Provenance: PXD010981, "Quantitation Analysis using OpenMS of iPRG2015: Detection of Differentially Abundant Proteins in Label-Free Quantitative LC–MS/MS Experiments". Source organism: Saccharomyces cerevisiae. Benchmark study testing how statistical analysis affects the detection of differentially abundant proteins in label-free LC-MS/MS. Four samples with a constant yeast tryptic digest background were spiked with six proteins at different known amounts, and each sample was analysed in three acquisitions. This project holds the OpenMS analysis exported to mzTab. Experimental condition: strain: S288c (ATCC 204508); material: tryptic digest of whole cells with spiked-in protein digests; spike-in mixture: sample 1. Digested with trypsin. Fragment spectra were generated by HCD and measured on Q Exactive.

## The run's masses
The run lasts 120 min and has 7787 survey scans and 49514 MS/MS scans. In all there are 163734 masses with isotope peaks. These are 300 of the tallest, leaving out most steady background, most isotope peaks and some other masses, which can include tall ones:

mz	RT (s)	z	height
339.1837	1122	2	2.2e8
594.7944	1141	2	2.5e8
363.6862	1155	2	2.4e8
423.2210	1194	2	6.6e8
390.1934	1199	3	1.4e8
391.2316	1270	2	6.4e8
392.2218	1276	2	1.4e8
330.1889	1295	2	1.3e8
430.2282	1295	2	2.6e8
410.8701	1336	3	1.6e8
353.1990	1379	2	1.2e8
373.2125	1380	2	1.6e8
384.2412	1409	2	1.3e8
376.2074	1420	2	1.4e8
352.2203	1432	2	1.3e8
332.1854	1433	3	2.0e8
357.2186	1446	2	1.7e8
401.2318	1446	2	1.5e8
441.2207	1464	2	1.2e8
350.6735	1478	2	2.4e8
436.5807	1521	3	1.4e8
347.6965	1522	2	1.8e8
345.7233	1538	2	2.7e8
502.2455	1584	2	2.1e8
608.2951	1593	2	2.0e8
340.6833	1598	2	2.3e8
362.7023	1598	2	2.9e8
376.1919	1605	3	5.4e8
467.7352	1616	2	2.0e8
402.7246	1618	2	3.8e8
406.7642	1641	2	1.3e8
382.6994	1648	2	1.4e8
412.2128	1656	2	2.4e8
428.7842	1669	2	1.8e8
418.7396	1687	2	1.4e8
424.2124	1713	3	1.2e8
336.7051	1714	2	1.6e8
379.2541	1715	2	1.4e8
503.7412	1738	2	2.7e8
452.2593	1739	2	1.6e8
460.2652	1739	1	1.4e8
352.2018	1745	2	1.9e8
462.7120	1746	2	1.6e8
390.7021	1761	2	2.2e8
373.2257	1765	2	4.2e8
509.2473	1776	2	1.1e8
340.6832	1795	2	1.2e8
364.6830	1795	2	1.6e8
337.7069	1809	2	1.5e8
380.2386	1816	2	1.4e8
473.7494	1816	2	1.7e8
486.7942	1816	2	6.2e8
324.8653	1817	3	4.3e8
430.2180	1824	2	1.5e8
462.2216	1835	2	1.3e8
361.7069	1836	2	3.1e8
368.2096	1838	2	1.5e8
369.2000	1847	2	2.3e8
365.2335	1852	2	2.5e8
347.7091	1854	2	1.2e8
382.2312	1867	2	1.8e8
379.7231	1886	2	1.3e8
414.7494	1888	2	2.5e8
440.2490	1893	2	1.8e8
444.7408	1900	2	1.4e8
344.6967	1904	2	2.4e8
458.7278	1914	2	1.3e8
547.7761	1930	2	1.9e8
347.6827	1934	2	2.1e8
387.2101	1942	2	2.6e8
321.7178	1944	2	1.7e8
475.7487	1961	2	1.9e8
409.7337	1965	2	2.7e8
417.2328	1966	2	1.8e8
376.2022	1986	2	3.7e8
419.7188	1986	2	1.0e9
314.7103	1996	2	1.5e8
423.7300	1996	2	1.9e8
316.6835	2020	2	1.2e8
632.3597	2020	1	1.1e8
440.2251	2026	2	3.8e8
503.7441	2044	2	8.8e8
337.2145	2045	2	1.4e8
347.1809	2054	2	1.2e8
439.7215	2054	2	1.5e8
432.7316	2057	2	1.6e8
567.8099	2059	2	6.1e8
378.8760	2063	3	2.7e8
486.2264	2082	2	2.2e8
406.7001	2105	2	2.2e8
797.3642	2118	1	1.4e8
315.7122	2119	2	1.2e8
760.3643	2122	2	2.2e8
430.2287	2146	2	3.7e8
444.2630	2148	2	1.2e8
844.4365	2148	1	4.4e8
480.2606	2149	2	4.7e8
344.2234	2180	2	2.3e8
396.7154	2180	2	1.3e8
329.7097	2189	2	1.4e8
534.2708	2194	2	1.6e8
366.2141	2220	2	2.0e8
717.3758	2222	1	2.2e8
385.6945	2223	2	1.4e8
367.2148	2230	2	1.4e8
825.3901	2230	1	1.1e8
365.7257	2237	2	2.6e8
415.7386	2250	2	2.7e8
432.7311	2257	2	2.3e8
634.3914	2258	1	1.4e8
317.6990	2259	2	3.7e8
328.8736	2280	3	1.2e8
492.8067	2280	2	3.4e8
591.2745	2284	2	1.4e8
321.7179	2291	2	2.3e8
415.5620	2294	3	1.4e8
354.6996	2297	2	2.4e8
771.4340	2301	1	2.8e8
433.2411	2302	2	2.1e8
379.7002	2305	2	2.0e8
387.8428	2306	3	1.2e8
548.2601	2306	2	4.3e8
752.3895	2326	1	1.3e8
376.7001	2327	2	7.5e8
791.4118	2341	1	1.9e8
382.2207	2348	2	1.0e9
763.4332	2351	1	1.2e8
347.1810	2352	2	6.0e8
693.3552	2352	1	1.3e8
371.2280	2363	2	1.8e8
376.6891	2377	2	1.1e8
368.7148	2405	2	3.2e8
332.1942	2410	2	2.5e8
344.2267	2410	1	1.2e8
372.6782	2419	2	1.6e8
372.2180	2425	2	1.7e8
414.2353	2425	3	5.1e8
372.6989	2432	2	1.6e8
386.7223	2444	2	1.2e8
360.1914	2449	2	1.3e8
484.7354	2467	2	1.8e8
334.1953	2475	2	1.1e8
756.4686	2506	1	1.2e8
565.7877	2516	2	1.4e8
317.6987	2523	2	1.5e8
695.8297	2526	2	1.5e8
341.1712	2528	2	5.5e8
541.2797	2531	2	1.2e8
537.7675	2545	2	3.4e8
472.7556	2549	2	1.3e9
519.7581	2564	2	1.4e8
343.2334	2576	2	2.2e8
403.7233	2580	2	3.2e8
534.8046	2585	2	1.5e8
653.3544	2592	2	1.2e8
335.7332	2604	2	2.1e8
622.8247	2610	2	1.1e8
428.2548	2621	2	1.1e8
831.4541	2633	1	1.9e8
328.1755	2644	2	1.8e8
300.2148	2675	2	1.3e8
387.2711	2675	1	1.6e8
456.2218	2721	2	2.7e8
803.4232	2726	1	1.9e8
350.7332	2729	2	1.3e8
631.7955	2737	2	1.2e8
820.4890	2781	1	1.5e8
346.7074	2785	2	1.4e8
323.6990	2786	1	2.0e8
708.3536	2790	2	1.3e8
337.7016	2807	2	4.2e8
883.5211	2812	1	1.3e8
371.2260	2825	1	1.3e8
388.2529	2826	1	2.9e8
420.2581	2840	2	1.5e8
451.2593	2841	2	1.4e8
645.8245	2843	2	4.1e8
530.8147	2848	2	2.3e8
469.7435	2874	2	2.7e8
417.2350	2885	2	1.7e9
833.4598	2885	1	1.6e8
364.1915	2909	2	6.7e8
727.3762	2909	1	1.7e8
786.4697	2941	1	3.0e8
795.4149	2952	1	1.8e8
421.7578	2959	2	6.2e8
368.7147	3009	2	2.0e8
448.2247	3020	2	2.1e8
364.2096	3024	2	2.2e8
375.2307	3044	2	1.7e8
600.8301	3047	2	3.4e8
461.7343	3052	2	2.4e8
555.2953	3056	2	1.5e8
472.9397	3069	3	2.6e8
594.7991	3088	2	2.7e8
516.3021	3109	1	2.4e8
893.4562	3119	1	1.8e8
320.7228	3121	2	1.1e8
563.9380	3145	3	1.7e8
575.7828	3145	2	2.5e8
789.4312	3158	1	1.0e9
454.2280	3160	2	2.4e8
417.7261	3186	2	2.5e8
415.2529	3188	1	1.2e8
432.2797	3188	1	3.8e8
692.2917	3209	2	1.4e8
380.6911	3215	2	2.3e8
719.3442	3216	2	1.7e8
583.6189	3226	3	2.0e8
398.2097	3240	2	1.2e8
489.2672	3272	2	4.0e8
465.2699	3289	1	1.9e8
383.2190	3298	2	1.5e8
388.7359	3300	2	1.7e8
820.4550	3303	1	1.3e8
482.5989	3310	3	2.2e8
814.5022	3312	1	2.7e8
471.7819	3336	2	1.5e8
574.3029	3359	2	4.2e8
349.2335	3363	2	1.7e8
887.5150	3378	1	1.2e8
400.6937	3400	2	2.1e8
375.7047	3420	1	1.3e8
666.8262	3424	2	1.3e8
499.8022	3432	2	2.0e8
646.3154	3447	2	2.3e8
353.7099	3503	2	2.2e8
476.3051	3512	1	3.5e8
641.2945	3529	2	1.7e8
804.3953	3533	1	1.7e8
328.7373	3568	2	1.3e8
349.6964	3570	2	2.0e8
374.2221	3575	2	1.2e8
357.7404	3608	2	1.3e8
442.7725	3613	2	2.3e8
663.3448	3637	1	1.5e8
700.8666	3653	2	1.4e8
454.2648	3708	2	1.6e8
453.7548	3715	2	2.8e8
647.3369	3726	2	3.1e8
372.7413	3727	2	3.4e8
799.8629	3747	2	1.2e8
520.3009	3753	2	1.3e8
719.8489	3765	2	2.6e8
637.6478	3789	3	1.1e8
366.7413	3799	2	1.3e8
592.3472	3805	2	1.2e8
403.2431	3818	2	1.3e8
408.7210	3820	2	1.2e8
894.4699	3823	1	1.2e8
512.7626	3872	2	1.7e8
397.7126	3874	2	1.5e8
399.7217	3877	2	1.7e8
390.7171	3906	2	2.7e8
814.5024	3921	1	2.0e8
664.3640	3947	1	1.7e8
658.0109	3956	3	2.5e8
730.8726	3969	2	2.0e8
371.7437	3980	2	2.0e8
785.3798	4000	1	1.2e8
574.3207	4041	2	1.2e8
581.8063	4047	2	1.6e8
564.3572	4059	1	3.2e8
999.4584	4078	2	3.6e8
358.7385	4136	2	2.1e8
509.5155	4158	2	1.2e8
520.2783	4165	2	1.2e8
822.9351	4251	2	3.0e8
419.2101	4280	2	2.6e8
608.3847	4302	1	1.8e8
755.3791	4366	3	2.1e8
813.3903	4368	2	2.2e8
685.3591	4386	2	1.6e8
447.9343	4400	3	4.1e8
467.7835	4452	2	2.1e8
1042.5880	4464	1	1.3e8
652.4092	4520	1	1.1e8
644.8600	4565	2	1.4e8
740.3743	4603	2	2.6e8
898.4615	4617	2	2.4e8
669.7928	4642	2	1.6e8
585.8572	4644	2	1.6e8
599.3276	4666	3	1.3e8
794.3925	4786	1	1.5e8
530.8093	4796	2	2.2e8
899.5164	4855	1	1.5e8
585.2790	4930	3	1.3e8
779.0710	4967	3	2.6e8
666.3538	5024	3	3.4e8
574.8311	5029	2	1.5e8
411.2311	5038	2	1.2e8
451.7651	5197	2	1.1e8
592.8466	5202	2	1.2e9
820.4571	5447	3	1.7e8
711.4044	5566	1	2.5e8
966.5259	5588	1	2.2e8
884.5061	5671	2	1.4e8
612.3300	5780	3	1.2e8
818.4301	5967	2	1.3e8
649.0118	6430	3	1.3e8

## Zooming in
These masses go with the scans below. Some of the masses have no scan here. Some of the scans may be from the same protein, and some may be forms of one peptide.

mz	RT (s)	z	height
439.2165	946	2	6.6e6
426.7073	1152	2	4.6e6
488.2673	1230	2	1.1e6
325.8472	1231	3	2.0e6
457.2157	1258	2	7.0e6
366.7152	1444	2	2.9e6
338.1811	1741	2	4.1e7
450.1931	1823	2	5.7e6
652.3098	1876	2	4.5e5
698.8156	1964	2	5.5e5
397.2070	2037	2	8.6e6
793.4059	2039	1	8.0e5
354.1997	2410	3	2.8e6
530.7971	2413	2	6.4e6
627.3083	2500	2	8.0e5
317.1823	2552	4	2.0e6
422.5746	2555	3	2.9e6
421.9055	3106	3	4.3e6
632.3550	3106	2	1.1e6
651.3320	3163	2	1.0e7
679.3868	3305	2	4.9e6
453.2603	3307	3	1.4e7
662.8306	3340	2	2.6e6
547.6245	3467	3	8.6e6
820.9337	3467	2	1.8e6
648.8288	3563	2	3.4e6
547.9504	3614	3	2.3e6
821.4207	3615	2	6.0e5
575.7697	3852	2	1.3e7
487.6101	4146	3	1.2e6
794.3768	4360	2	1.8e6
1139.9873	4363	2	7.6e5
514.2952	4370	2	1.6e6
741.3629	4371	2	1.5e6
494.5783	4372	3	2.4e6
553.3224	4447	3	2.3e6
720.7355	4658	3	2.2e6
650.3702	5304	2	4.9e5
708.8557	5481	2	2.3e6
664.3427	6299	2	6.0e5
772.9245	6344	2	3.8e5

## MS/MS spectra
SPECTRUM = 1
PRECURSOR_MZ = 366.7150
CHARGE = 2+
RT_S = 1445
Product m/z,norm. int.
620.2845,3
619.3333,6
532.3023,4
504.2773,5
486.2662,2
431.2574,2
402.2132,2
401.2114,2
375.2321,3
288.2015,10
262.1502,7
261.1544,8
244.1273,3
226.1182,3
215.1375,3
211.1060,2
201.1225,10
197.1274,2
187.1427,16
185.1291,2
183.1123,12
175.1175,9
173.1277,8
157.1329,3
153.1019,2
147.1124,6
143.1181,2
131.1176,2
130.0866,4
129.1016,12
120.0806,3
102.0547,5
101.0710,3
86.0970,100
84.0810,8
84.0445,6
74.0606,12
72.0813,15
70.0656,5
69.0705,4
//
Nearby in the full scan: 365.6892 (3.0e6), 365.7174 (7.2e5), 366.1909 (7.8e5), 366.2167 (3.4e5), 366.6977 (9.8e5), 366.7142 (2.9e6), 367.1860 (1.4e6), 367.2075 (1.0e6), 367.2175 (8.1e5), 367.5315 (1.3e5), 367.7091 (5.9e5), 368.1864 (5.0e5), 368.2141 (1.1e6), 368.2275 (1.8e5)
Fragment ions:
147.11 y1
261.15 y2
431.26 y4
532.30 y5
619.33 y6
201.12 b2
129.10 y1-H2O
130.09 y1-NH3
244.13 y2-NH3
183.11 b2-H2O
173.13 a2
74.06 Imm-T
84.08 Imm-K-NH3
86.10 Imm-L/I
Call: ISTGINK, confident, 99%
From: Arginine biosynthesis bifunctional protein ArgJ, mitochondrial (ARG7, Q04728)

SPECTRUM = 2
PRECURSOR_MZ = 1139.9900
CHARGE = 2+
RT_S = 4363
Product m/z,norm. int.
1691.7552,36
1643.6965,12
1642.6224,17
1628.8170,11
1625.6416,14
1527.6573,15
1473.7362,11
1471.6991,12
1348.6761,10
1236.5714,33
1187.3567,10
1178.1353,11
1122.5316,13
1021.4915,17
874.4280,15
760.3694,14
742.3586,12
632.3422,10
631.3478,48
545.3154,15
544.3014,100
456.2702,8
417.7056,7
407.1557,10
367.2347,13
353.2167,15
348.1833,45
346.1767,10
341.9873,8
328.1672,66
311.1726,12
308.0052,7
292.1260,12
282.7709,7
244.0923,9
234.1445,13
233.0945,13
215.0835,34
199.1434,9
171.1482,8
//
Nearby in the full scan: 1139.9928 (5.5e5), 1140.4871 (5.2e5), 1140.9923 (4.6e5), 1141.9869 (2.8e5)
Fragment ions:
234.14 y2
348.18 y3
544.30 y5
631.35 y6
760.37 y7
874.43 y8
1021.49 y9
1122.53 y10
1236.57 y11
1527.66 y13
233.09 b2
346.18 b3
742.36 y7-H2O
1625.64 y14-NH3
215.08 b2-H2O
328.17 b3-H2O
244.09 int QD
292.13 int YQ
407.16 int YQD
Call: MTIYQDC(+57.02)MNTFNESPVNSK, confident, 99%
From: Coatomer subunit gamma (SEC21, P32074)

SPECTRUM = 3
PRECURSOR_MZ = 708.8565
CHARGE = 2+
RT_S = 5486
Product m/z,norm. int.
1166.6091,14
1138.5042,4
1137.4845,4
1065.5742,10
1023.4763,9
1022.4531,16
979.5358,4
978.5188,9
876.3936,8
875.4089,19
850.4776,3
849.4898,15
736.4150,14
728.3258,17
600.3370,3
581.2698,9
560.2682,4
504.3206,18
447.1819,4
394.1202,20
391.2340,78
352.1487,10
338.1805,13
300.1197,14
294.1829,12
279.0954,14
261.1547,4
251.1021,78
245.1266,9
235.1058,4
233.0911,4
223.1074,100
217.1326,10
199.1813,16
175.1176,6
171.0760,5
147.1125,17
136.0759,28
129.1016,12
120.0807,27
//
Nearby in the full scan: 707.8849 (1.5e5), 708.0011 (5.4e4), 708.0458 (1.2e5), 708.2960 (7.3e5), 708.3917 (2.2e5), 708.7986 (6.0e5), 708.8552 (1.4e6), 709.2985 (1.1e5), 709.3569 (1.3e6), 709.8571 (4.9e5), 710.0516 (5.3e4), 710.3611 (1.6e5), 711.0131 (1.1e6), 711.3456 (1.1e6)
Fragment ions:
147.11 y1
294.18 y2
391.23 y3
504.32 y4
736.42 y6
849.49 y7
978.52 y8
1065.57 y9
1166.61 y10
251.10 b2
352.15 b3
129.10 y1-H2O
233.09 b2-H2O
223.11 a2
217.13 int PF-CO
245.13 int PF
120.08 Imm-F
136.08 Imm-Y
Call: SYTSELTMLPFK, confident, 99%
From: 1-acyl-sn-glycerol-3-phosphate acyltransferase (SLC1, P33333)

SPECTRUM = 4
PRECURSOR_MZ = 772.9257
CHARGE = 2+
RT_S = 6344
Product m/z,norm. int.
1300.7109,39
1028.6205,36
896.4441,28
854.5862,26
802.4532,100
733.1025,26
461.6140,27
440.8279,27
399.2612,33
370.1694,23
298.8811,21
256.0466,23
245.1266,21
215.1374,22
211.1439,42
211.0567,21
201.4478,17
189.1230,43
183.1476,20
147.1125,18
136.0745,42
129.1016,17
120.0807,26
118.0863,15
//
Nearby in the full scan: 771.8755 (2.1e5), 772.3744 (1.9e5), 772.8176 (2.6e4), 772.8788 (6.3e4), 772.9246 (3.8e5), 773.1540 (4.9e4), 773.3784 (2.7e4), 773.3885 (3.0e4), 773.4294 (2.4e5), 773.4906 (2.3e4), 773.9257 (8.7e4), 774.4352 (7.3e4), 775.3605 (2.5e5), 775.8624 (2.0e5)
Fragment ions:
147.11 y1
802.45 y6
1028.62 y8
1300.71 y11
245.13 b2
129.10 y1-H2O
370.17 int PSNA
120.08 Imm-F
Call: FPSNALLWVEQIK, likely, 80%; other, unlikely, 20%
From: Pre-mRNA-splicing factor 6 (PRP6, P19735), if the peptide is right

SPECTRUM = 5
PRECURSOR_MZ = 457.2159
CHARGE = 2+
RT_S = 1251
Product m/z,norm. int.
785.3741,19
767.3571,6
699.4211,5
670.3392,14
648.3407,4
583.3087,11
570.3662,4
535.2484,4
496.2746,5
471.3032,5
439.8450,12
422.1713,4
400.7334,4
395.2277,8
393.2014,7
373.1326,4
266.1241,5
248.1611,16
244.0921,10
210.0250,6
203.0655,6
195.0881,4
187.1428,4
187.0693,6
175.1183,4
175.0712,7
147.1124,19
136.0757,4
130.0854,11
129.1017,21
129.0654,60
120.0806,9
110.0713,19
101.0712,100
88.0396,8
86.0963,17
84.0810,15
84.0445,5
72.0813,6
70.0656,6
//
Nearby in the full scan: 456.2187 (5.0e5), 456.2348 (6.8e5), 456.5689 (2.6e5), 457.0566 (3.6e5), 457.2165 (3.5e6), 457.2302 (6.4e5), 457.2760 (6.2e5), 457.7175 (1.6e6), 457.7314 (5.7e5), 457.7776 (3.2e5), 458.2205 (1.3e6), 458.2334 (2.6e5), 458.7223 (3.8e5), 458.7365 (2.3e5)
Fragment ions:
147.11 y1
248.16 y2
395.23 y3
496.27 y4
583.31 y5
670.34 y6
129.07 b2
244.09 b3
129.10 y1-H2O
130.09 y1-NH3
767.36 y7-H2O
101.07 a2
175.07 int SS
187.07 int AD
203.07 int DS
84.08 Imm-K-NH3
88.04 Imm-D
120.08 Imm-F
Call: GADSSTFTK, confident, 99%
From: Uncharacterized protein YLR179C (YLR179C, Q06252)

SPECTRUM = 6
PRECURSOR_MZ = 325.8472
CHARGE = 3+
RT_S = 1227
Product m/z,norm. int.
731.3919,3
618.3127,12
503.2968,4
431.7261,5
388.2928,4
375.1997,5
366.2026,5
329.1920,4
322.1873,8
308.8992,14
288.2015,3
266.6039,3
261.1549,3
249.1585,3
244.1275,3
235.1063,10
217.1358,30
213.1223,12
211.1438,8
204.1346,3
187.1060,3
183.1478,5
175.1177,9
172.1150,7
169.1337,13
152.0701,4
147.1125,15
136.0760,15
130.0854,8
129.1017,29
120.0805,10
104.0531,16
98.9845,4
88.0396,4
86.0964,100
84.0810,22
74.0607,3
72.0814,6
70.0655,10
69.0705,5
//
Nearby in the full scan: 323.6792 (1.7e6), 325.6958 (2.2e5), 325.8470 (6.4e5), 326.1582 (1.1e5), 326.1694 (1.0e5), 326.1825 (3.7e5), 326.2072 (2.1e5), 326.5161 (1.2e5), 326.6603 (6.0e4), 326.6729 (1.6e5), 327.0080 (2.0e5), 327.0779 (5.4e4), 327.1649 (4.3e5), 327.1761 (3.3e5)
Fragment ions:
147.11 y1
74.06 y1^2
261.15 y2
375.20 y3
503.30 y4
618.31 y5
731.39 y6
366.20 y6^2
431.73 y7^2
129.10 y1-H2O
130.09 y1-NH3
244.13 y2-NH3
217.14 a2
84.08 Imm-K-NH3
86.10 Imm-L/I
88.04 Imm-D
104.05 Imm-M
Call: IMIDKNNK, confident, 99%
From: Nuclear and cytoplasmic polyadenylated RNA-binding protein PUB1 (PUB1, P32588)

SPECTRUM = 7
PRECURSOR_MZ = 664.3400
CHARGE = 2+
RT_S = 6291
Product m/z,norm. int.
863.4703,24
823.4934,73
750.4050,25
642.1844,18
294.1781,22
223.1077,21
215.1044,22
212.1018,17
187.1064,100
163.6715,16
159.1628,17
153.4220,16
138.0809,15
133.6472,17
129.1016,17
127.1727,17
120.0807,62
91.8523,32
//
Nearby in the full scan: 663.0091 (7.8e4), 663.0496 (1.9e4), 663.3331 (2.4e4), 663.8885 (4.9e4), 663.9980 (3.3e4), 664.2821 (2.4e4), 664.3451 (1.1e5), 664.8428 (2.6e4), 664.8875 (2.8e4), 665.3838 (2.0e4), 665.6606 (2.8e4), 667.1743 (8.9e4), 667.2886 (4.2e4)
Fragment ions:
294.18 y2
750.41 y6
863.47 y7
215.10 b2
129.10 y1-H2O
187.11 a2
120.08 Imm-F
Call: DVSYLVEEVFK, probable, 90%
From: tRNA threonylcarbamoyladenosine dehydratase 2 (TCD2, P36101)

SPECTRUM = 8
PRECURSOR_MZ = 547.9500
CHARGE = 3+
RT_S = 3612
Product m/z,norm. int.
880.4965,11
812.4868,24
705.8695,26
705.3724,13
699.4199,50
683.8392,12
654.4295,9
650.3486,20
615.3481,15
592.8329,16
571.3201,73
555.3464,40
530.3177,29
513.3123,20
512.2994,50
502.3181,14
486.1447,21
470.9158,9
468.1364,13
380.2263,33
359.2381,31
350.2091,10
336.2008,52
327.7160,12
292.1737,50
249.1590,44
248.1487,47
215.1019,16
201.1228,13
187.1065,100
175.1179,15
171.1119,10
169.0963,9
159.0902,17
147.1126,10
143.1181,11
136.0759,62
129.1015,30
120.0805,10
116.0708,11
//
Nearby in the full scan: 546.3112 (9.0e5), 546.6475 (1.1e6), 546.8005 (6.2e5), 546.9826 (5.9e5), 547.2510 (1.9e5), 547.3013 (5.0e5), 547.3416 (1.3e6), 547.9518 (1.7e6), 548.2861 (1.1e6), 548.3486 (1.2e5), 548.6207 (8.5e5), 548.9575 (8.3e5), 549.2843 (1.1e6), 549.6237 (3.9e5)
Fragment ions:
175.12 y1
359.24 y3
571.32 y5
699.42 y6
350.21 y6^2
812.49 y7
592.83 y11^2
650.35 y12^2
215.10 b2
512.30 y9-NH3^2
705.37 y13-H2O^2
705.87 y13-NH3^2
187.11 a2
Call: DVQN(+0.98)GSDLIKPDAIR, confident, 98%
From: Coatomer subunit gamma (SEC21, P32074)

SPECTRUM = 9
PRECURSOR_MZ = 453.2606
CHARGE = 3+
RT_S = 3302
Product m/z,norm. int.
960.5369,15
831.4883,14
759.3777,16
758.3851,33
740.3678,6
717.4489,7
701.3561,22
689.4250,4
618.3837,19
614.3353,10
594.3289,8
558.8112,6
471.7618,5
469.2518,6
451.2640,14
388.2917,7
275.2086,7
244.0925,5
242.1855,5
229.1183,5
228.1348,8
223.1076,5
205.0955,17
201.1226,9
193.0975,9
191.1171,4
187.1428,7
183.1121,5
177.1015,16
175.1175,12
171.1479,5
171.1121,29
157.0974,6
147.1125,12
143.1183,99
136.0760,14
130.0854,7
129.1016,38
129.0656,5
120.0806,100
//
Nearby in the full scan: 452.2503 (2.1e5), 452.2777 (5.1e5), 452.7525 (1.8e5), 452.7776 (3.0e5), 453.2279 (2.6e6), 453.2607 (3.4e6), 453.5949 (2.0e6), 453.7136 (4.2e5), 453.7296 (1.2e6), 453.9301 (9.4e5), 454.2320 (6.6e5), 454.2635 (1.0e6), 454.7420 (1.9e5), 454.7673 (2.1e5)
Fragment ions:
147.11 y1
275.21 y2
388.29 y3
618.38 y5
717.45 y6
831.49 y7
960.54 y8
558.81 y10^2
594.33 y11^2
171.11 b2
129.10 y1-H2O
130.09 y1-NH3
471.76 y8-H2O^2
143.12 a2
228.13 int AGV
Call: GLAGVENVTELKK, confident, 99%
From: Glycogen phosphorylase, muscle form (PYGM, P00489, Oryctolagus cuniculus), a common contaminant

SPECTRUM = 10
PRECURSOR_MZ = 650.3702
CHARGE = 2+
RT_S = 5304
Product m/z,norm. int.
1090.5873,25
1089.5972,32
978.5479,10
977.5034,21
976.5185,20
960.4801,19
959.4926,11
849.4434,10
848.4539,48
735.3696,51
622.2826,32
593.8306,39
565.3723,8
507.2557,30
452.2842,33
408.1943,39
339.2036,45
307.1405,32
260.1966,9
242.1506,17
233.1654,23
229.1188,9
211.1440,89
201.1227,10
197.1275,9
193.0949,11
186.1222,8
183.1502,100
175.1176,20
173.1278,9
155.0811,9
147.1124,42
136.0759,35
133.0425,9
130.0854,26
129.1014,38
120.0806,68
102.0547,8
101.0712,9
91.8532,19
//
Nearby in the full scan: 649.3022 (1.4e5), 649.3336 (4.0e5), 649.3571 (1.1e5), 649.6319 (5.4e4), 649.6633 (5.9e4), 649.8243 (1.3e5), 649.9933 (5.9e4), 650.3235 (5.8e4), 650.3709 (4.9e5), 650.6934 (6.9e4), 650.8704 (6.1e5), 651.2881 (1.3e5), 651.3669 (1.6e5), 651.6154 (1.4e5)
Fragment ions:
147.11 y1
307.14 y2
408.19 y3
507.26 y4
622.28 y5
735.37 y6
848.45 y7
976.52 y8
1089.60 y9
593.83 y10^2
211.14 b2
452.28 b4
565.37 b5
129.10 y1-H2O
130.09 y1-NH3
959.49 y8-NH3
183.15 a2
173.13 int VT-CO
201.12 int VT
229.12 int LD
242.15 int LQ
339.20 int PLQ
101.07 Imm-Q
133.04 Imm-C(cam)
Call: LPLQLLDVTC(+57.02)K, confident, 99%
From: Ubiquitin ligase-binding protein BUL1 (BUL1, P48524)

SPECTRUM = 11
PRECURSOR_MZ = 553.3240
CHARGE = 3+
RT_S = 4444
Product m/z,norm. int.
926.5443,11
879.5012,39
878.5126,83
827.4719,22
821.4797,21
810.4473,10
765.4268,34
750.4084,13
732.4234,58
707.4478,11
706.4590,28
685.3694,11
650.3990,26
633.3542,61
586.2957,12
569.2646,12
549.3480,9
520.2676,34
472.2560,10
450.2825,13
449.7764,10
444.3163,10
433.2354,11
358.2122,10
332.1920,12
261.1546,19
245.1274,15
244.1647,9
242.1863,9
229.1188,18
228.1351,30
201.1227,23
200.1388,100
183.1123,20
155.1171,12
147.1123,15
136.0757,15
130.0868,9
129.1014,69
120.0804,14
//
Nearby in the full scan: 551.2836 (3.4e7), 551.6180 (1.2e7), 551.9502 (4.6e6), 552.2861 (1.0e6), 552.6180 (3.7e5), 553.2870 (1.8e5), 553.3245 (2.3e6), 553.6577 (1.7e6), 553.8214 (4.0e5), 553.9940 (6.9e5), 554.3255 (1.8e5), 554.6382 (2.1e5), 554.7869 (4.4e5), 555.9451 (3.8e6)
Fragment ions:
147.11 y1
261.15 y2
332.19 y3
433.24 y4
520.27 y5
633.35 y6
732.42 y7
242.19 b2
827.47 b7
926.54 b8
129.10 y1-H2O
130.09 y1-NH3
810.45 b7-NH3
358.21 int PFL
472.26 int PFLN
586.30 int PFLNN
685.37 int PFLNNV
120.08 Imm-F
Call: LKPFLNNVVLSTANK, confident, 99%
From: Phosphoglycerate mutase 3 (GPM3, Q12326)

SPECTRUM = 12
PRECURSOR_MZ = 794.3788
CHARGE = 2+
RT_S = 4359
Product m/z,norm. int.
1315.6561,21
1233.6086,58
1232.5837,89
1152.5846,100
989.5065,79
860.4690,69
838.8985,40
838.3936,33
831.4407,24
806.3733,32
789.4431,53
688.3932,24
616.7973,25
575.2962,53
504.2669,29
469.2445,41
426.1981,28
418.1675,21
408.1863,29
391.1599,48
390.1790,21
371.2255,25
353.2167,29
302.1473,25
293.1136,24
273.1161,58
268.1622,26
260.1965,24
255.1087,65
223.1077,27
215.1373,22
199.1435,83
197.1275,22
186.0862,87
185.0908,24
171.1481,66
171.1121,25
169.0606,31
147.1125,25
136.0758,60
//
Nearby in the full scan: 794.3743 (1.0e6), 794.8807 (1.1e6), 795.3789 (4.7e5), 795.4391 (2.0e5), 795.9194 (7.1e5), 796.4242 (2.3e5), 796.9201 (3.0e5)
Fragment ions:
147.11 y1
260.20 y2
504.27 y4
575.30 y5
688.39 y6
789.44 y7
860.47 y8
989.51 y9
1152.58 y10
1315.66 y11
186.09 b2
273.12 b3
371.23 y3-H2O
169.06 b2-NH3
255.11 b3-H2O
418.17 b4-H2O
197.13 int TL-H2O
215.14 int TL
293.11 int YE
136.08 Imm-Y
Call: ANSYYEATLADELK, confident, 99%
From: ADP-ribosylation factor GTPase-activating protein effector protein 2 (AGE2, P40529)

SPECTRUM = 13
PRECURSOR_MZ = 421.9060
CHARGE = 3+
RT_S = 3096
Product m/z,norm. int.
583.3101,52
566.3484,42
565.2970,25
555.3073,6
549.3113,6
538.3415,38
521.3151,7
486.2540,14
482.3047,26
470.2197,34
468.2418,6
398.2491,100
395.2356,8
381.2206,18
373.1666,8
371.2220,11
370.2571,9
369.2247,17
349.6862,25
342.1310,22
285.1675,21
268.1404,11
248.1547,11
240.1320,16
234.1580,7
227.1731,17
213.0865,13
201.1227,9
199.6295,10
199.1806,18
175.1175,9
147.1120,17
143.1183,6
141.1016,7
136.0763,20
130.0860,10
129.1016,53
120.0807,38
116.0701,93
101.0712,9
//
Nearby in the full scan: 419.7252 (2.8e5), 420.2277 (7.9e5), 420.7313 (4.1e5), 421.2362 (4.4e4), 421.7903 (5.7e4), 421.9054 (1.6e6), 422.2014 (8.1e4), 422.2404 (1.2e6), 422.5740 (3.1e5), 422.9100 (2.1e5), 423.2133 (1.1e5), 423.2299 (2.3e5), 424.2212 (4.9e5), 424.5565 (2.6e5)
Fragment ions:
116.07 y1
349.69 y6^2
285.17 b2
398.25 b3
199.63 b3^2
248.15 b4^2
566.35 b5
583.31 y5-H2O
268.14 b2-NH3
381.22 b3-NH3
549.31 b5-NH3
101.07 a1
370.26 a3
538.34 a5
213.09 int PD
342.13 int PDE
470.22 int PDEK
486.25 int DEKI
Call: QRLPAPDEKIP, confident, 99%
From: Glycogen phosphorylase, muscle form (PYGM, P00489, Oryctolagus cuniculus), a common contaminant

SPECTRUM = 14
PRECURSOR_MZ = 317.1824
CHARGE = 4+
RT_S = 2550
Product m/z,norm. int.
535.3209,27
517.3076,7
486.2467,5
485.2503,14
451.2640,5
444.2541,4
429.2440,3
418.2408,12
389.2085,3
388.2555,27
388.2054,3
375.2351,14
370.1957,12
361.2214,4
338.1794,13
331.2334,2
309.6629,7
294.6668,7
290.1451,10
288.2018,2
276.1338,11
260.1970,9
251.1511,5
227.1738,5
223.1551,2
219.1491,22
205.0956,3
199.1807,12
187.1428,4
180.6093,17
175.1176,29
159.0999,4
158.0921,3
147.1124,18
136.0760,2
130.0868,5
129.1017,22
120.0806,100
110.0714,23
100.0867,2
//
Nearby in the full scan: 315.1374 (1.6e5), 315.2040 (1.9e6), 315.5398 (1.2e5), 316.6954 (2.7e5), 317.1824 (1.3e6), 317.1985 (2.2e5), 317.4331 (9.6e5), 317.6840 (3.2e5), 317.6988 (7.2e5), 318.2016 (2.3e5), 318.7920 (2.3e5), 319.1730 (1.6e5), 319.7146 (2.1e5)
Fragment ions:
175.12 y1
290.15 y2
418.24 y3
517.31 y4
251.15 b2
388.21 b3
158.09 y1-NH3
370.20 b3-H2O
309.66 b5-H2O^2
223.16 a2
110.07 Imm-H
120.08 Imm-F
Call: HLHFTLVKDR, confident, 99%
From: Glycogen phosphorylase, muscle form (PYGM, P00489, Oryctolagus cuniculus), a common contaminant

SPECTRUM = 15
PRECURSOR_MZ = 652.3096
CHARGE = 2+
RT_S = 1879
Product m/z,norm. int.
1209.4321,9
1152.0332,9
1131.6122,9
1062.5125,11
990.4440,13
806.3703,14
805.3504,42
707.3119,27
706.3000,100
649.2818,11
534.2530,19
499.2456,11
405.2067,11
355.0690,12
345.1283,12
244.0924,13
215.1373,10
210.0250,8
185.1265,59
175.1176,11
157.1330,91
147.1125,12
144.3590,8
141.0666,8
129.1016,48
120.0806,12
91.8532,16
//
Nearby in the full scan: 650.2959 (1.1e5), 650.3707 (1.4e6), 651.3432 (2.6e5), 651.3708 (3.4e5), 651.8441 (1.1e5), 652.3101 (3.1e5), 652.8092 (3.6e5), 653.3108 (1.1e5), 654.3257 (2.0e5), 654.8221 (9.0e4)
Fragment ions:
147.11 y1
405.21 y4
534.25 y5
649.28 y6
706.30 y7
990.44 y10
185.13 b2
499.25 b5
129.10 y1-H2O
157.13 a2
244.09 int EN
Call: ALENAVGDEGNSK, confident, 99%
From: Membrane-anchored lipid-binding protein YSP2 (YSP2, Q06681)

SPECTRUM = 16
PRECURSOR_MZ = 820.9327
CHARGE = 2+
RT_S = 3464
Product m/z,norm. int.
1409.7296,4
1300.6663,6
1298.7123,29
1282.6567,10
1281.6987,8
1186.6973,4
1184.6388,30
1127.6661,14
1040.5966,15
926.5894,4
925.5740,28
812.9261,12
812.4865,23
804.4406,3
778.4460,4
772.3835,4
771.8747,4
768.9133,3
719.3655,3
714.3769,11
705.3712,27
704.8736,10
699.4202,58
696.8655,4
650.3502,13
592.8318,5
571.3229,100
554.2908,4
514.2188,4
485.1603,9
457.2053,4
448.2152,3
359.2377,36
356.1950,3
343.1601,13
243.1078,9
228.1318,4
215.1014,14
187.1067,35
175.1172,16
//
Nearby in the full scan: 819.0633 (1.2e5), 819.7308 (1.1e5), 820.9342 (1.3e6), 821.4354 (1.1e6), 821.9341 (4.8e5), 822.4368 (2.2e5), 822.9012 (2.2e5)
Relative to scan 8, this peptide measures about 0.98 Da lighter. Recurring here: scan 8's b2, y1, y3, y5, y6, y7 and y11^2.
Fragment ions:
175.12 y1
359.24 y3
571.32 y5
699.42 y6
812.49 y7
925.57 y8
1040.60 y9
1184.64 y11
592.83 y11^2
1298.71 y12
215.10 b2
343.16 b3
457.21 b4
514.22 b5
554.29 y5-NH3
1281.70 y12-NH3
1409.73 y13-NH3
704.87 y13-H2O^2
705.37 y13-NH3^2
187.11 a2
228.13 int VQ
243.11 int QN
Call: DVQNGSDLIKPDAIR, confident, 99%
From: Coatomer subunit gamma (SEC21, P32074)

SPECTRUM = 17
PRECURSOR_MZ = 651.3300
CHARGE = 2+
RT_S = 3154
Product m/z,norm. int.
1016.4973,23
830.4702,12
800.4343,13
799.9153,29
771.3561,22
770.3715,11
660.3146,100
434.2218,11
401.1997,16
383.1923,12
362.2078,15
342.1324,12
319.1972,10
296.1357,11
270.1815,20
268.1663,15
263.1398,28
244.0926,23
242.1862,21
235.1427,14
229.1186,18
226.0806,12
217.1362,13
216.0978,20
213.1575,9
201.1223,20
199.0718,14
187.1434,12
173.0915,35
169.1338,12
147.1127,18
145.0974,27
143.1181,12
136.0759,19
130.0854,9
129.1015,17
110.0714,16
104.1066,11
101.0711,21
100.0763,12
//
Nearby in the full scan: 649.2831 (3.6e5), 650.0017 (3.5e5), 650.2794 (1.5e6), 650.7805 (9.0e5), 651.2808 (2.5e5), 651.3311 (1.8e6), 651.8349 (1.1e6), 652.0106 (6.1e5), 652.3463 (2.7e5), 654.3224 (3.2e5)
Fragment ions:
147.11 y1
319.20 y3
434.22 y4
660.31 y6
1016.50 y9
173.09 b2
401.20 b4
129.10 y1-H2O
130.09 y1-NH3
770.37 y7-H2O
771.36 y7-NH3
268.17 b3-H2O
383.19 b4-H2O
145.10 a2
201.12 int ID-CO
229.12 int ID
101.07 Imm-Q
Call: ATIDLQPEDATK, confident, 99%
From: Protein arginine N-methyltransferase SFM1 (SFM1, Q12314)

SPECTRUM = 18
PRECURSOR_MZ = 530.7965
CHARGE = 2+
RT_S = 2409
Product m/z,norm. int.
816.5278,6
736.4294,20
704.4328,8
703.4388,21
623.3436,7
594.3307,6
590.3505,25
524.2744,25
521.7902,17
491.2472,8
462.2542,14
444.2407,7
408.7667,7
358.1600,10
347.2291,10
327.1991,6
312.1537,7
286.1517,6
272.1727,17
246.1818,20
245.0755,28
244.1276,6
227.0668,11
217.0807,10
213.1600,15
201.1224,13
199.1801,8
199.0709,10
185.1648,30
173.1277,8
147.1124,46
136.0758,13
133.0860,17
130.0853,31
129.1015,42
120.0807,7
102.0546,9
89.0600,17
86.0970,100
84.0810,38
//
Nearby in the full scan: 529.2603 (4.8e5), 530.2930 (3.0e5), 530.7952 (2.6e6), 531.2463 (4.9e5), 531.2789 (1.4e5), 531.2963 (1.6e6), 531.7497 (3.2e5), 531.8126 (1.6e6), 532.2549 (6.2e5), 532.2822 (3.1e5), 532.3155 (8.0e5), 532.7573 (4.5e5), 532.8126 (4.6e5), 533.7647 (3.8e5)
Fragment ions:
147.11 y1
246.18 y2
347.23 y3
462.25 y4
590.35 y5
703.44 y6
816.53 y7
408.77 y7^2
245.08 b2
358.16 b3
129.10 y1-H2O
130.09 y1-NH3
444.24 y4-H2O
227.07 b2-H2O
102.05 a1
217.08 a2
521.79 prec-H2O^2
173.13 int TV-CO
201.12 int TV
244.13 int KD
84.08 Imm-K-NH3
86.10 Imm-L/I
Call: EDIIKDTVK, confident, 99%
From: Uncharacterized protein YLR179C (YLR179C, Q06252)

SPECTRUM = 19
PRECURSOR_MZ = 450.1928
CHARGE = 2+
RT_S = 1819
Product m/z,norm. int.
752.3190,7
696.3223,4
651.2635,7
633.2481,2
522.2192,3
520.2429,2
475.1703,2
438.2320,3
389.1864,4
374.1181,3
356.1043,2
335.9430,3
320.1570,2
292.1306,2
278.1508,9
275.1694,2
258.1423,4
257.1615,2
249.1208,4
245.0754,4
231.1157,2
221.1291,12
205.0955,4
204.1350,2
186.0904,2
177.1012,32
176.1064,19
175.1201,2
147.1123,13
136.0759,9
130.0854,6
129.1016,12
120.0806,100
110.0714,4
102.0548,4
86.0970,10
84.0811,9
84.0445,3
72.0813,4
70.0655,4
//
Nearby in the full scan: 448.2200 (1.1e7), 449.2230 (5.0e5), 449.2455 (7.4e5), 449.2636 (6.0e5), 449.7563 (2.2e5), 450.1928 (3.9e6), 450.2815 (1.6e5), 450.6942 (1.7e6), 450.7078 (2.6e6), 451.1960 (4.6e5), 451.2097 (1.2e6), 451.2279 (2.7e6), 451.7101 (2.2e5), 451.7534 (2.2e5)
Fragment ions:
147.11 y1
278.15 y2
522.22 y4
651.26 y5
752.32 y6
249.12 b2
129.10 y1-H2O
130.09 y1-NH3
389.19 y3-H2O
633.25 y5-H2O
231.12 b2-H2O
221.13 a2
245.08 int ED
356.10 int EDE-H2O
374.12 int EDE
84.04 Imm-E-H2O
84.08 Imm-K-NH3
102.05 Imm-E
120.08 Imm-F
Call: FTEDEMK, confident, 99%
From: Coatomer subunit gamma (SEC21, P32074)

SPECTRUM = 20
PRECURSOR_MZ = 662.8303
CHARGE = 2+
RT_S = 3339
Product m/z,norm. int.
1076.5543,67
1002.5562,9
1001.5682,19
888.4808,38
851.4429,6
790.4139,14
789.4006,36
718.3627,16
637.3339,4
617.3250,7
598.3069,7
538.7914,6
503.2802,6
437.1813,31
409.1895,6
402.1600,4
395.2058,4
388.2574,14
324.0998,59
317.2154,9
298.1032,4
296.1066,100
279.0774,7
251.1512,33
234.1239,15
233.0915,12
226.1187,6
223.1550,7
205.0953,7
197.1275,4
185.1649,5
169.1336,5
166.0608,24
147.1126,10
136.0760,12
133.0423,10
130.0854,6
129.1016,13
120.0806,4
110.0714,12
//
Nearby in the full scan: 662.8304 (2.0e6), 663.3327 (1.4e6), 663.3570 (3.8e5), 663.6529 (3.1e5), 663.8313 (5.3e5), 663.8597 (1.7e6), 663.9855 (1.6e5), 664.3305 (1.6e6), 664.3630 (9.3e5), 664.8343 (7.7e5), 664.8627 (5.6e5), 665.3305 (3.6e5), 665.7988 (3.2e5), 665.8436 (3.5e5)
Fragment ions:
147.11 y1
317.22 y3
388.26 y4
503.28 y5
617.33 y6
718.36 y7
789.40 y8
395.21 y8^2
888.48 y9
1001.57 y10
324.10 b2
437.18 b3
129.10 y1-H2O
130.09 y1-NH3
133.04 a1
296.11 a2
409.19 a3
402.16 int ATND
136.08 Imm-Y
Call: C(+57.02)YIVATNDAGLK, confident, 99%
From: rRNA-processing protein FCF1 (FCF1, Q05498)

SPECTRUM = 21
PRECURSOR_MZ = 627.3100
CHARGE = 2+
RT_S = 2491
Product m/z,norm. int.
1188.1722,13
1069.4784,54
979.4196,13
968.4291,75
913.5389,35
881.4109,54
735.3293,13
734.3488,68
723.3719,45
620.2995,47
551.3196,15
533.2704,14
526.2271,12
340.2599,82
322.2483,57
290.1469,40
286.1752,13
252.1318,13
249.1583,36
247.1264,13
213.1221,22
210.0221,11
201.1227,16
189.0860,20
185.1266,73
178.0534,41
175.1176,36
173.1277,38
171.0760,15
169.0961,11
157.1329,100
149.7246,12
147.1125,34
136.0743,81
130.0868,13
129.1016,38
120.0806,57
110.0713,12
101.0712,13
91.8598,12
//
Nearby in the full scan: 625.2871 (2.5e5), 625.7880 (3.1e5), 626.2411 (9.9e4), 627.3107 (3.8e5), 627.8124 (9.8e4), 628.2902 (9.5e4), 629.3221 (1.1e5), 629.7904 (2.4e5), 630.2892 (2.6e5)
Fragment ions:
175.12 y1
533.27 y4
620.30 y5
734.35 y6
881.41 y7
968.43 y8
1069.48 y9
185.13 b2
286.18 b3
157.13 a2
171.08 int TS-H2O
189.09 int TS
101.07 Imm-Q
120.08 Imm-F
Call: ALTSFNSTQER, confident, 99%
From: Regulator of the glycerol channel 1 (RGC1, Q06108)

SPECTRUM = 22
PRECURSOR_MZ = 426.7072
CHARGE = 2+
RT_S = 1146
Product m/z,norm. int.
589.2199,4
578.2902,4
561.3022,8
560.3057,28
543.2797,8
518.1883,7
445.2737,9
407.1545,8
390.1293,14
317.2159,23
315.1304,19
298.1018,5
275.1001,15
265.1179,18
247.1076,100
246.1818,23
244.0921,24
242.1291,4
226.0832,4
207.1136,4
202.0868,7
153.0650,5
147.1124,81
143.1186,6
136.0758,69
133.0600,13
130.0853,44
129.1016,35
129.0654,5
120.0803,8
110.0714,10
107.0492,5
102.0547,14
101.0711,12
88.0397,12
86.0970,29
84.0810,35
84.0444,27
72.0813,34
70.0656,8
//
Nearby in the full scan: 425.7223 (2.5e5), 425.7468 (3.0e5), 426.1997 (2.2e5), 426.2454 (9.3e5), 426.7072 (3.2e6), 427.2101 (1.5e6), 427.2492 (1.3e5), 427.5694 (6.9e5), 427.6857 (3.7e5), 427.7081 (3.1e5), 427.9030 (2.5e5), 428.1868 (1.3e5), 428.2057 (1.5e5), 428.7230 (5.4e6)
Fragment ions:
147.11 y1
246.18 y2
317.22 y3
445.27 y4
560.31 y5
129.10 y1-H2O
130.09 y1-NH3
543.28 y5-NH3
275.10 b2-H2O
390.13 b3-H2O
518.19 b4-H2O
589.22 b5-H2O
102.05 a1
265.12 a2
244.09 int DQ
315.13 int DQA
407.15 int YDQ
72.08 Imm-V
84.04 Imm-E-H2O
84.08 Imm-K-NH3
88.04 Imm-D
101.07 Imm-Q
136.08 Imm-Y
Call: EYDQAVK, confident, 99%
From: Small glutamine-rich tetratricopeptide repeat-containing protein 2 (SGT2, Q12118)

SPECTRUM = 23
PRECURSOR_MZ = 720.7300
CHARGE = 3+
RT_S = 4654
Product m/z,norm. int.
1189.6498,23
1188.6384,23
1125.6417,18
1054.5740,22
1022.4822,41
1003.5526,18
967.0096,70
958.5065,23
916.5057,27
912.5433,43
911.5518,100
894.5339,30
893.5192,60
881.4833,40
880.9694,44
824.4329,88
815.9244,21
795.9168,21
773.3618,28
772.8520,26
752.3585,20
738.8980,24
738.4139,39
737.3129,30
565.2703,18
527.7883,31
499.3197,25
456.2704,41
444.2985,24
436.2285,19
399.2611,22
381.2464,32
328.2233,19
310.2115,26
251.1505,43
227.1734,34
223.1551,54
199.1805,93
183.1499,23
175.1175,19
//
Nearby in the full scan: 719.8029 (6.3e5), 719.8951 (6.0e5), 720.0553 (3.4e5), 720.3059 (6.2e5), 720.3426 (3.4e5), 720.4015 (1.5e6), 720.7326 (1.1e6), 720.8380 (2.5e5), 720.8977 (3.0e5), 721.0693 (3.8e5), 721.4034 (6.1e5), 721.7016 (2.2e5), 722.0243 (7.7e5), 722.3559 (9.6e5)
Fragment ions:
175.12 y1
444.30 y3
911.55 y8
456.27 y8^2
738.41 y13^2
795.92 y14^2
824.43 y15^2
880.97 y16^2
916.51 y17^2
967.01 y18^2
227.17 b2
328.22 b3
399.26 b4
893.52 y8-H2O
815.92 y15-NH3^2
958.51 y18-NH3^2
310.21 b3-H2O
381.25 b4-H2O
199.18 a2
Call: LITAIGDVVNHDPVVGDRLR via the M+1 peak, probable, 85%; other, unlikely, 15%
From: Glycogen phosphorylase, muscle form (PYGM, P00489, Oryctolagus cuniculus), a common contaminant

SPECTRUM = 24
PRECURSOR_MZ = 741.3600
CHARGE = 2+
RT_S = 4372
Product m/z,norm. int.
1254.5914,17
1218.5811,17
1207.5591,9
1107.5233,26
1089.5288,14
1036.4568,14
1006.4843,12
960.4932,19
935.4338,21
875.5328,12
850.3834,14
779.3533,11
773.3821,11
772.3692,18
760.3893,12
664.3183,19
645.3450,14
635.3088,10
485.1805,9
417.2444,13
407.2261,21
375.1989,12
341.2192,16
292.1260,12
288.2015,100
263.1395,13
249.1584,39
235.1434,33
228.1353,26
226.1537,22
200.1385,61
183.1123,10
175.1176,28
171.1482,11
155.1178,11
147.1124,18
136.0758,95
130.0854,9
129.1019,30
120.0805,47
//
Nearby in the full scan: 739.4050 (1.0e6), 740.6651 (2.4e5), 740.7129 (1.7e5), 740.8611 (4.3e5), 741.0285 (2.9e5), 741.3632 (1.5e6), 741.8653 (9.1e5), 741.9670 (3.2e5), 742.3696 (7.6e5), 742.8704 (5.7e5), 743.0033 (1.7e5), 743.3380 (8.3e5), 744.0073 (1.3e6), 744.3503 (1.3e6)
Fragment ions:
175.12 y1
288.20 y2
635.31 y5
772.37 y6
935.43 y7
1006.48 y8
1107.52 y9
1254.59 y10
228.14 b2
375.20 b3
1089.53 y9-H2O
200.14 a2
485.18 int HTMD
120.08 Imm-F
136.08 Imm-Y
Call: NLFTAYHTMDIR, confident, 99%
From: Medium-chain fatty acid ethyl ester synthase/esterase 2 (EHT1, P38295)

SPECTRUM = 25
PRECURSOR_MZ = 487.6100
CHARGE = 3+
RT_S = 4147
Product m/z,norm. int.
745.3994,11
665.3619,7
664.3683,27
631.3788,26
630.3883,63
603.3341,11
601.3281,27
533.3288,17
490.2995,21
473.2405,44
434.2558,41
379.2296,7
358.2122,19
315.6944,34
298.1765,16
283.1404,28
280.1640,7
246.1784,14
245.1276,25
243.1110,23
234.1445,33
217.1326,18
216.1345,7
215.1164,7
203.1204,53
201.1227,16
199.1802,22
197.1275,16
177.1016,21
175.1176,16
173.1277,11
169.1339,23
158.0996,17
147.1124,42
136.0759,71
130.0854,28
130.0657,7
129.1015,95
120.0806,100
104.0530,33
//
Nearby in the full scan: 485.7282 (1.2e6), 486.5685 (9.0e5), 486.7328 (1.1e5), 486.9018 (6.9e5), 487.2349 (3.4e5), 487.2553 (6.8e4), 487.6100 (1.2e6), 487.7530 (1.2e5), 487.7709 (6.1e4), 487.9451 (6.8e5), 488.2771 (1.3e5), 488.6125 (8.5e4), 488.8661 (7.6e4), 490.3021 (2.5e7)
Fragment ions:
147.11 y1
234.14 y2
434.26 y4
533.33 y5
630.39 y6
315.69 y6^2
745.40 y7
603.33 b5
129.10 y1-H2O
130.09 y1-NH3
216.13 y2-H2O
203.12 a2
169.13 int PV-CO
173.13 int VT-CO
197.13 int PV
201.12 int VT
217.13 int PF-CO
245.13 int PF
280.16 int PVT-H2O
298.18 int PVT
358.21 int PFL
473.24 int PFLD
104.05 Imm-M
120.08 Imm-F
Call: MVKPFLDPVTVSK, confident, 99%
From: CRAL-TRIO domain-containing protein YKL091C (YKL091C, P33324)

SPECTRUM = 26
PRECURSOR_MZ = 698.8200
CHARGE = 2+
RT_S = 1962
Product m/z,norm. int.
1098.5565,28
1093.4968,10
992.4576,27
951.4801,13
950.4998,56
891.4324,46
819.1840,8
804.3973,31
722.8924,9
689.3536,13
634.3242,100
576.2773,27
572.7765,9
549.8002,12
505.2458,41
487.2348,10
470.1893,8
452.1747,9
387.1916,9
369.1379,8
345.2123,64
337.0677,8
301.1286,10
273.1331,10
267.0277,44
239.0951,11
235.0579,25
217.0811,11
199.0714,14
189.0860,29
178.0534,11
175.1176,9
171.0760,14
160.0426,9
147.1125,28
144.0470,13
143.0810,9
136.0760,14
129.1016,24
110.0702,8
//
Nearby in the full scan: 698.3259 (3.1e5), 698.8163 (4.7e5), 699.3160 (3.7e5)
Fragment ions:
147.11 y1
345.21 y3
505.25 y4
576.28 y5
689.35 y6
804.40 y7
891.43 y8
992.46 y9
217.08 b2
129.10 y1-H2O
487.23 y4-H2O
199.07 b2-H2O
189.09 a2
Call: ESSTTSDLAC(+57.02)PTK, probable, 90%
From: Regulator of the glycerol channel 1 (RGC1, Q06108)

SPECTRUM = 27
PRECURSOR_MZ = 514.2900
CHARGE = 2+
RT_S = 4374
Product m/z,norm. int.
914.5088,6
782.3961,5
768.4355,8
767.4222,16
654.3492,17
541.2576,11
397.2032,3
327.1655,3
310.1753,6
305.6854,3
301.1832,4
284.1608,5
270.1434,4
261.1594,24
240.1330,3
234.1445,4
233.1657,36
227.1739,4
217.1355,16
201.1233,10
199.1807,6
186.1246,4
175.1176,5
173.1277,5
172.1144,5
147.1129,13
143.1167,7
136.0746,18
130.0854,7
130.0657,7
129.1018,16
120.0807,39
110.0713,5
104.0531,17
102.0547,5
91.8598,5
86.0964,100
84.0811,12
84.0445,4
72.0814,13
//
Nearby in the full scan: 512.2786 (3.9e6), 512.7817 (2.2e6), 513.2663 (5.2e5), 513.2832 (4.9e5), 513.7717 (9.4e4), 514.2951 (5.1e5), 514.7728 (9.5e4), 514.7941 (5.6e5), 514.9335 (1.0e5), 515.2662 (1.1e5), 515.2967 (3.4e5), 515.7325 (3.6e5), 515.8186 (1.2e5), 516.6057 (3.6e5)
Fragment ions:
147.11 y1
310.18 y2
397.20 y3
541.26 y5
654.35 y6
767.42 y7
914.51 y8
261.16 b2
129.10 y1-H2O
130.09 y1-NH3
233.17 a2
199.18 int IL-CO
227.17 int IL
84.08 Imm-K-NH3
86.10 Imm-L/I
120.08 Imm-F
136.07 Imm-Y
Call: IFILGSSYK, probable, 90%
From: CRAL-TRIO domain-containing protein YKL091C (YKL091C, P33324)

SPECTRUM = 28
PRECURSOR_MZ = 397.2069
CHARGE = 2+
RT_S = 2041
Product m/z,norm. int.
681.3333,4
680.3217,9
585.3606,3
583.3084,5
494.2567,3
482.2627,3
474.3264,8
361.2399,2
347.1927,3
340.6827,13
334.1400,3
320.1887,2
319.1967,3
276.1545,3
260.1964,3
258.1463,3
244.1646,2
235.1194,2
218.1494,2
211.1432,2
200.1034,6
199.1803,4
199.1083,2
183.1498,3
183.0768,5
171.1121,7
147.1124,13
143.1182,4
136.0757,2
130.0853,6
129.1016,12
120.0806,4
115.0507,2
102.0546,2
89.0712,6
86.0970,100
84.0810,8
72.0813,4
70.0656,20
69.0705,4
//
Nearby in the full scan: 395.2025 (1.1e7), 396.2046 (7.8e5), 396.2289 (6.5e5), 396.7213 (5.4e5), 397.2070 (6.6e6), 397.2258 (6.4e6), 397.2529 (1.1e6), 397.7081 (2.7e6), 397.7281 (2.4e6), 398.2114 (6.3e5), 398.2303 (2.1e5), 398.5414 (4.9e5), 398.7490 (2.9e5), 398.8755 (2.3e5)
Fragment ions:
147.11 y1
276.15 y2
347.19 y3
494.26 y4
680.32 y6
171.11 b2
129.10 y1-H2O
130.09 y1-NH3
258.15 y2-H2O
143.12 a2
334.14 int GEF
84.08 Imm-K-NH3
86.10 Imm-L/I
102.05 Imm-E
120.08 Imm-F
Call: IGEFAEK, confident, 99%
From: 1-acyl-sn-glycerol-3-phosphate acyltransferase (SLC1, P33333)

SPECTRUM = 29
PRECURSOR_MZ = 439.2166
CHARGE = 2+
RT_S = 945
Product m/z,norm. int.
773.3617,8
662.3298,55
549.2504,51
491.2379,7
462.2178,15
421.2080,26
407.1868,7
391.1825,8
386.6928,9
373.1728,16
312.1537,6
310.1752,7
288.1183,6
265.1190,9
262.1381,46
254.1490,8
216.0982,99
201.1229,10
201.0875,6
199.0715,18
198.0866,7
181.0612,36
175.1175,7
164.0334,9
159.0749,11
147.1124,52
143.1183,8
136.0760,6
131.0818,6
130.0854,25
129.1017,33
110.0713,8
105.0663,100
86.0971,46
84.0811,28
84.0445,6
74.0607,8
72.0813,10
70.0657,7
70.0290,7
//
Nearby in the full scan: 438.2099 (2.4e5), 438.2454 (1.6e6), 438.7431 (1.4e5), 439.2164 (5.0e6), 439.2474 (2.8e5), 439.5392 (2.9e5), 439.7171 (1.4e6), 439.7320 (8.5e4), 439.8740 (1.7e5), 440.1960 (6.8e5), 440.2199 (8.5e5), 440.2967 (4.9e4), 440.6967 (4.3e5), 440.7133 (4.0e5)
Fragment ions:
147.11 y1
262.14 y2
391.18 y3
462.22 y4
549.25 y5
662.33 y6
216.10 b2
129.10 y1-H2O
130.09 y1-NH3
373.17 y3-H2O
773.36 y7-NH3
386.69 y7-H2O^2
198.09 b2-H2O
199.07 b2-NH3
312.15 b3-NH3
131.08 int SA-CO
159.07 int SA
201.09 int AE
201.12 int LS
288.12 int SAE
84.04 Imm-E-H2O
84.08 Imm-K-NH3
86.10 Imm-L/I
Call: SQLSAEDK, confident, 99%
From: Uncharacterized protein YLR179C (YLR179C, Q06252)

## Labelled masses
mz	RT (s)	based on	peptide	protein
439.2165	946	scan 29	SQLSAEDK	YLR179C
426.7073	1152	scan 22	EYDQAVK	SGT2
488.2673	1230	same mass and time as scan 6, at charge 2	IMIDKNNK	PUB1
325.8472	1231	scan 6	IMIDKNNK	PUB1
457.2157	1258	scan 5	GADSSTFTK	YLR179C
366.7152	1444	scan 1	ISTGINK	ARG7
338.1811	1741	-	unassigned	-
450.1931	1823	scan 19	FTEDEMK	SEC21
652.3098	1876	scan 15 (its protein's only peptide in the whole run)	ALENAVGDEGNSK	YSP2 (rests on one peptide)
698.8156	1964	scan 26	ESSTTSDLAC(+57.02)PTK	RGC1
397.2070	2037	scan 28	IGEFAEK	SLC1
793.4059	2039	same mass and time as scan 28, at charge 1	IGEFAEK	SLC1
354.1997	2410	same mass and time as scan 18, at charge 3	EDIIKDTVK	YLR179C
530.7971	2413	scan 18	EDIIKDTVK	YLR179C
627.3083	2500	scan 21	ALTSFNSTQER	RGC1
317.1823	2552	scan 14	HLHFTLVKDR	PYGM of Oryctolagus cuniculus, a contaminant
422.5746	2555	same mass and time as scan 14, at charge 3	HLHFTLVKDR	PYGM of Oryctolagus cuniculus, a contaminant
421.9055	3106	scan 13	QRLPAPDEKIP	PYGM of Oryctolagus cuniculus, a contaminant
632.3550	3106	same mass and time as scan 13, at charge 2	QRLPAPDEKIP	PYGM of Oryctolagus cuniculus, a contaminant
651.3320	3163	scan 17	ATIDLQPEDATK	SFM1
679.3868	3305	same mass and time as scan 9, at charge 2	GLAGVENVTELKK	PYGM of Oryctolagus cuniculus, a contaminant
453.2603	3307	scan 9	GLAGVENVTELKK	PYGM of Oryctolagus cuniculus, a contaminant
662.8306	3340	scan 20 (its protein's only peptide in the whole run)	C(+57.02)YIVATNDAGLK	FCF1 (rests on one peptide)
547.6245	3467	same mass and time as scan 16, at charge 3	DVQNGSDLIKPDAIR	SEC21
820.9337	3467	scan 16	DVQNGSDLIKPDAIR	SEC21
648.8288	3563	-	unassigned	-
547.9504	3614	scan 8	DVQN(+0.98)GSDLIKPDAIR	SEC21
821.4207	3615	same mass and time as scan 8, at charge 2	DVQN(+0.98)GSDLIKPDAIR	SEC21
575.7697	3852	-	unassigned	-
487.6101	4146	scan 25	MVKPFLDPVTVSK	YKL091C
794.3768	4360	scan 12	ANSYYEATLADELK	AGE2
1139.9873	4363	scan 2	MTIYQDC(+57.02)MNTFNESPVNSK	SEC21
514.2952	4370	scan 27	IFILGSSYK	YKL091C
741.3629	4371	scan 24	NLFTAYHTMDIR	EHT1
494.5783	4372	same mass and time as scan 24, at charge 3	NLFTAYHTMDIR	EHT1
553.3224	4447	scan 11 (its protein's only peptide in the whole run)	LKPFLNNVVLSTANK	GPM3 (rests on one peptide)
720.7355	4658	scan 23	LITAIGDVVNHDPVVGDRLR via the M+1 peak	PYGM of Oryctolagus cuniculus, a contaminant
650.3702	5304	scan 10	LPLQLLDVTC(+57.02)K	BUL1
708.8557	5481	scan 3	SYTSELTMLPFK	SLC1
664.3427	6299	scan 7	DVSYLVEEVFK	TCD2
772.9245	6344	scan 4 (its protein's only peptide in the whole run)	FPSNALLWVEQIK (uncertain)	PRP6, if the peptide is right (rests on one peptide)

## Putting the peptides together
- Scans 2, 8, 16 and 19: 3 peptides of Coatomer subunit gamma (SEC21, P32074). These scans cover residues 21-39, 109-123 and 609-615 of its 935 residues.
- Scans 3 and 28: 2 peptides of 1-acyl-sn-glycerol-3-phosphate acyltransferase (SLC1, P33333). These scans cover residues 160-171 and 227-233 of its 303 residues.
- Scans 5, 18 and 29: 3 peptides of Uncharacterized protein YLR179C (YLR179C, Q06252). These scans cover residues 12-20, 65-72 and 147-155 of its 201 residues.
- Scans 9, 13, 14 and 23: 4 peptides of Glycogen phosphorylase, muscle form (PYGM, P00489, Oryctolagus cuniculus), a common contaminant. These scans cover residues 18-30, 35-44, 623-642 and 833-843 of its 843 residues.
- Scans 21 and 26: 2 peptides of Regulator of the glycerol channel 1 (RGC1, Q06108). These scans cover residues 626-638 and 721-731 of its 1083 residues.
- Scans 25 and 27: 2 peptides of CRAL-TRIO domain-containing protein YKL091C (YKL091C, P33324). These scans cover residues 229-250 of its 310 residues.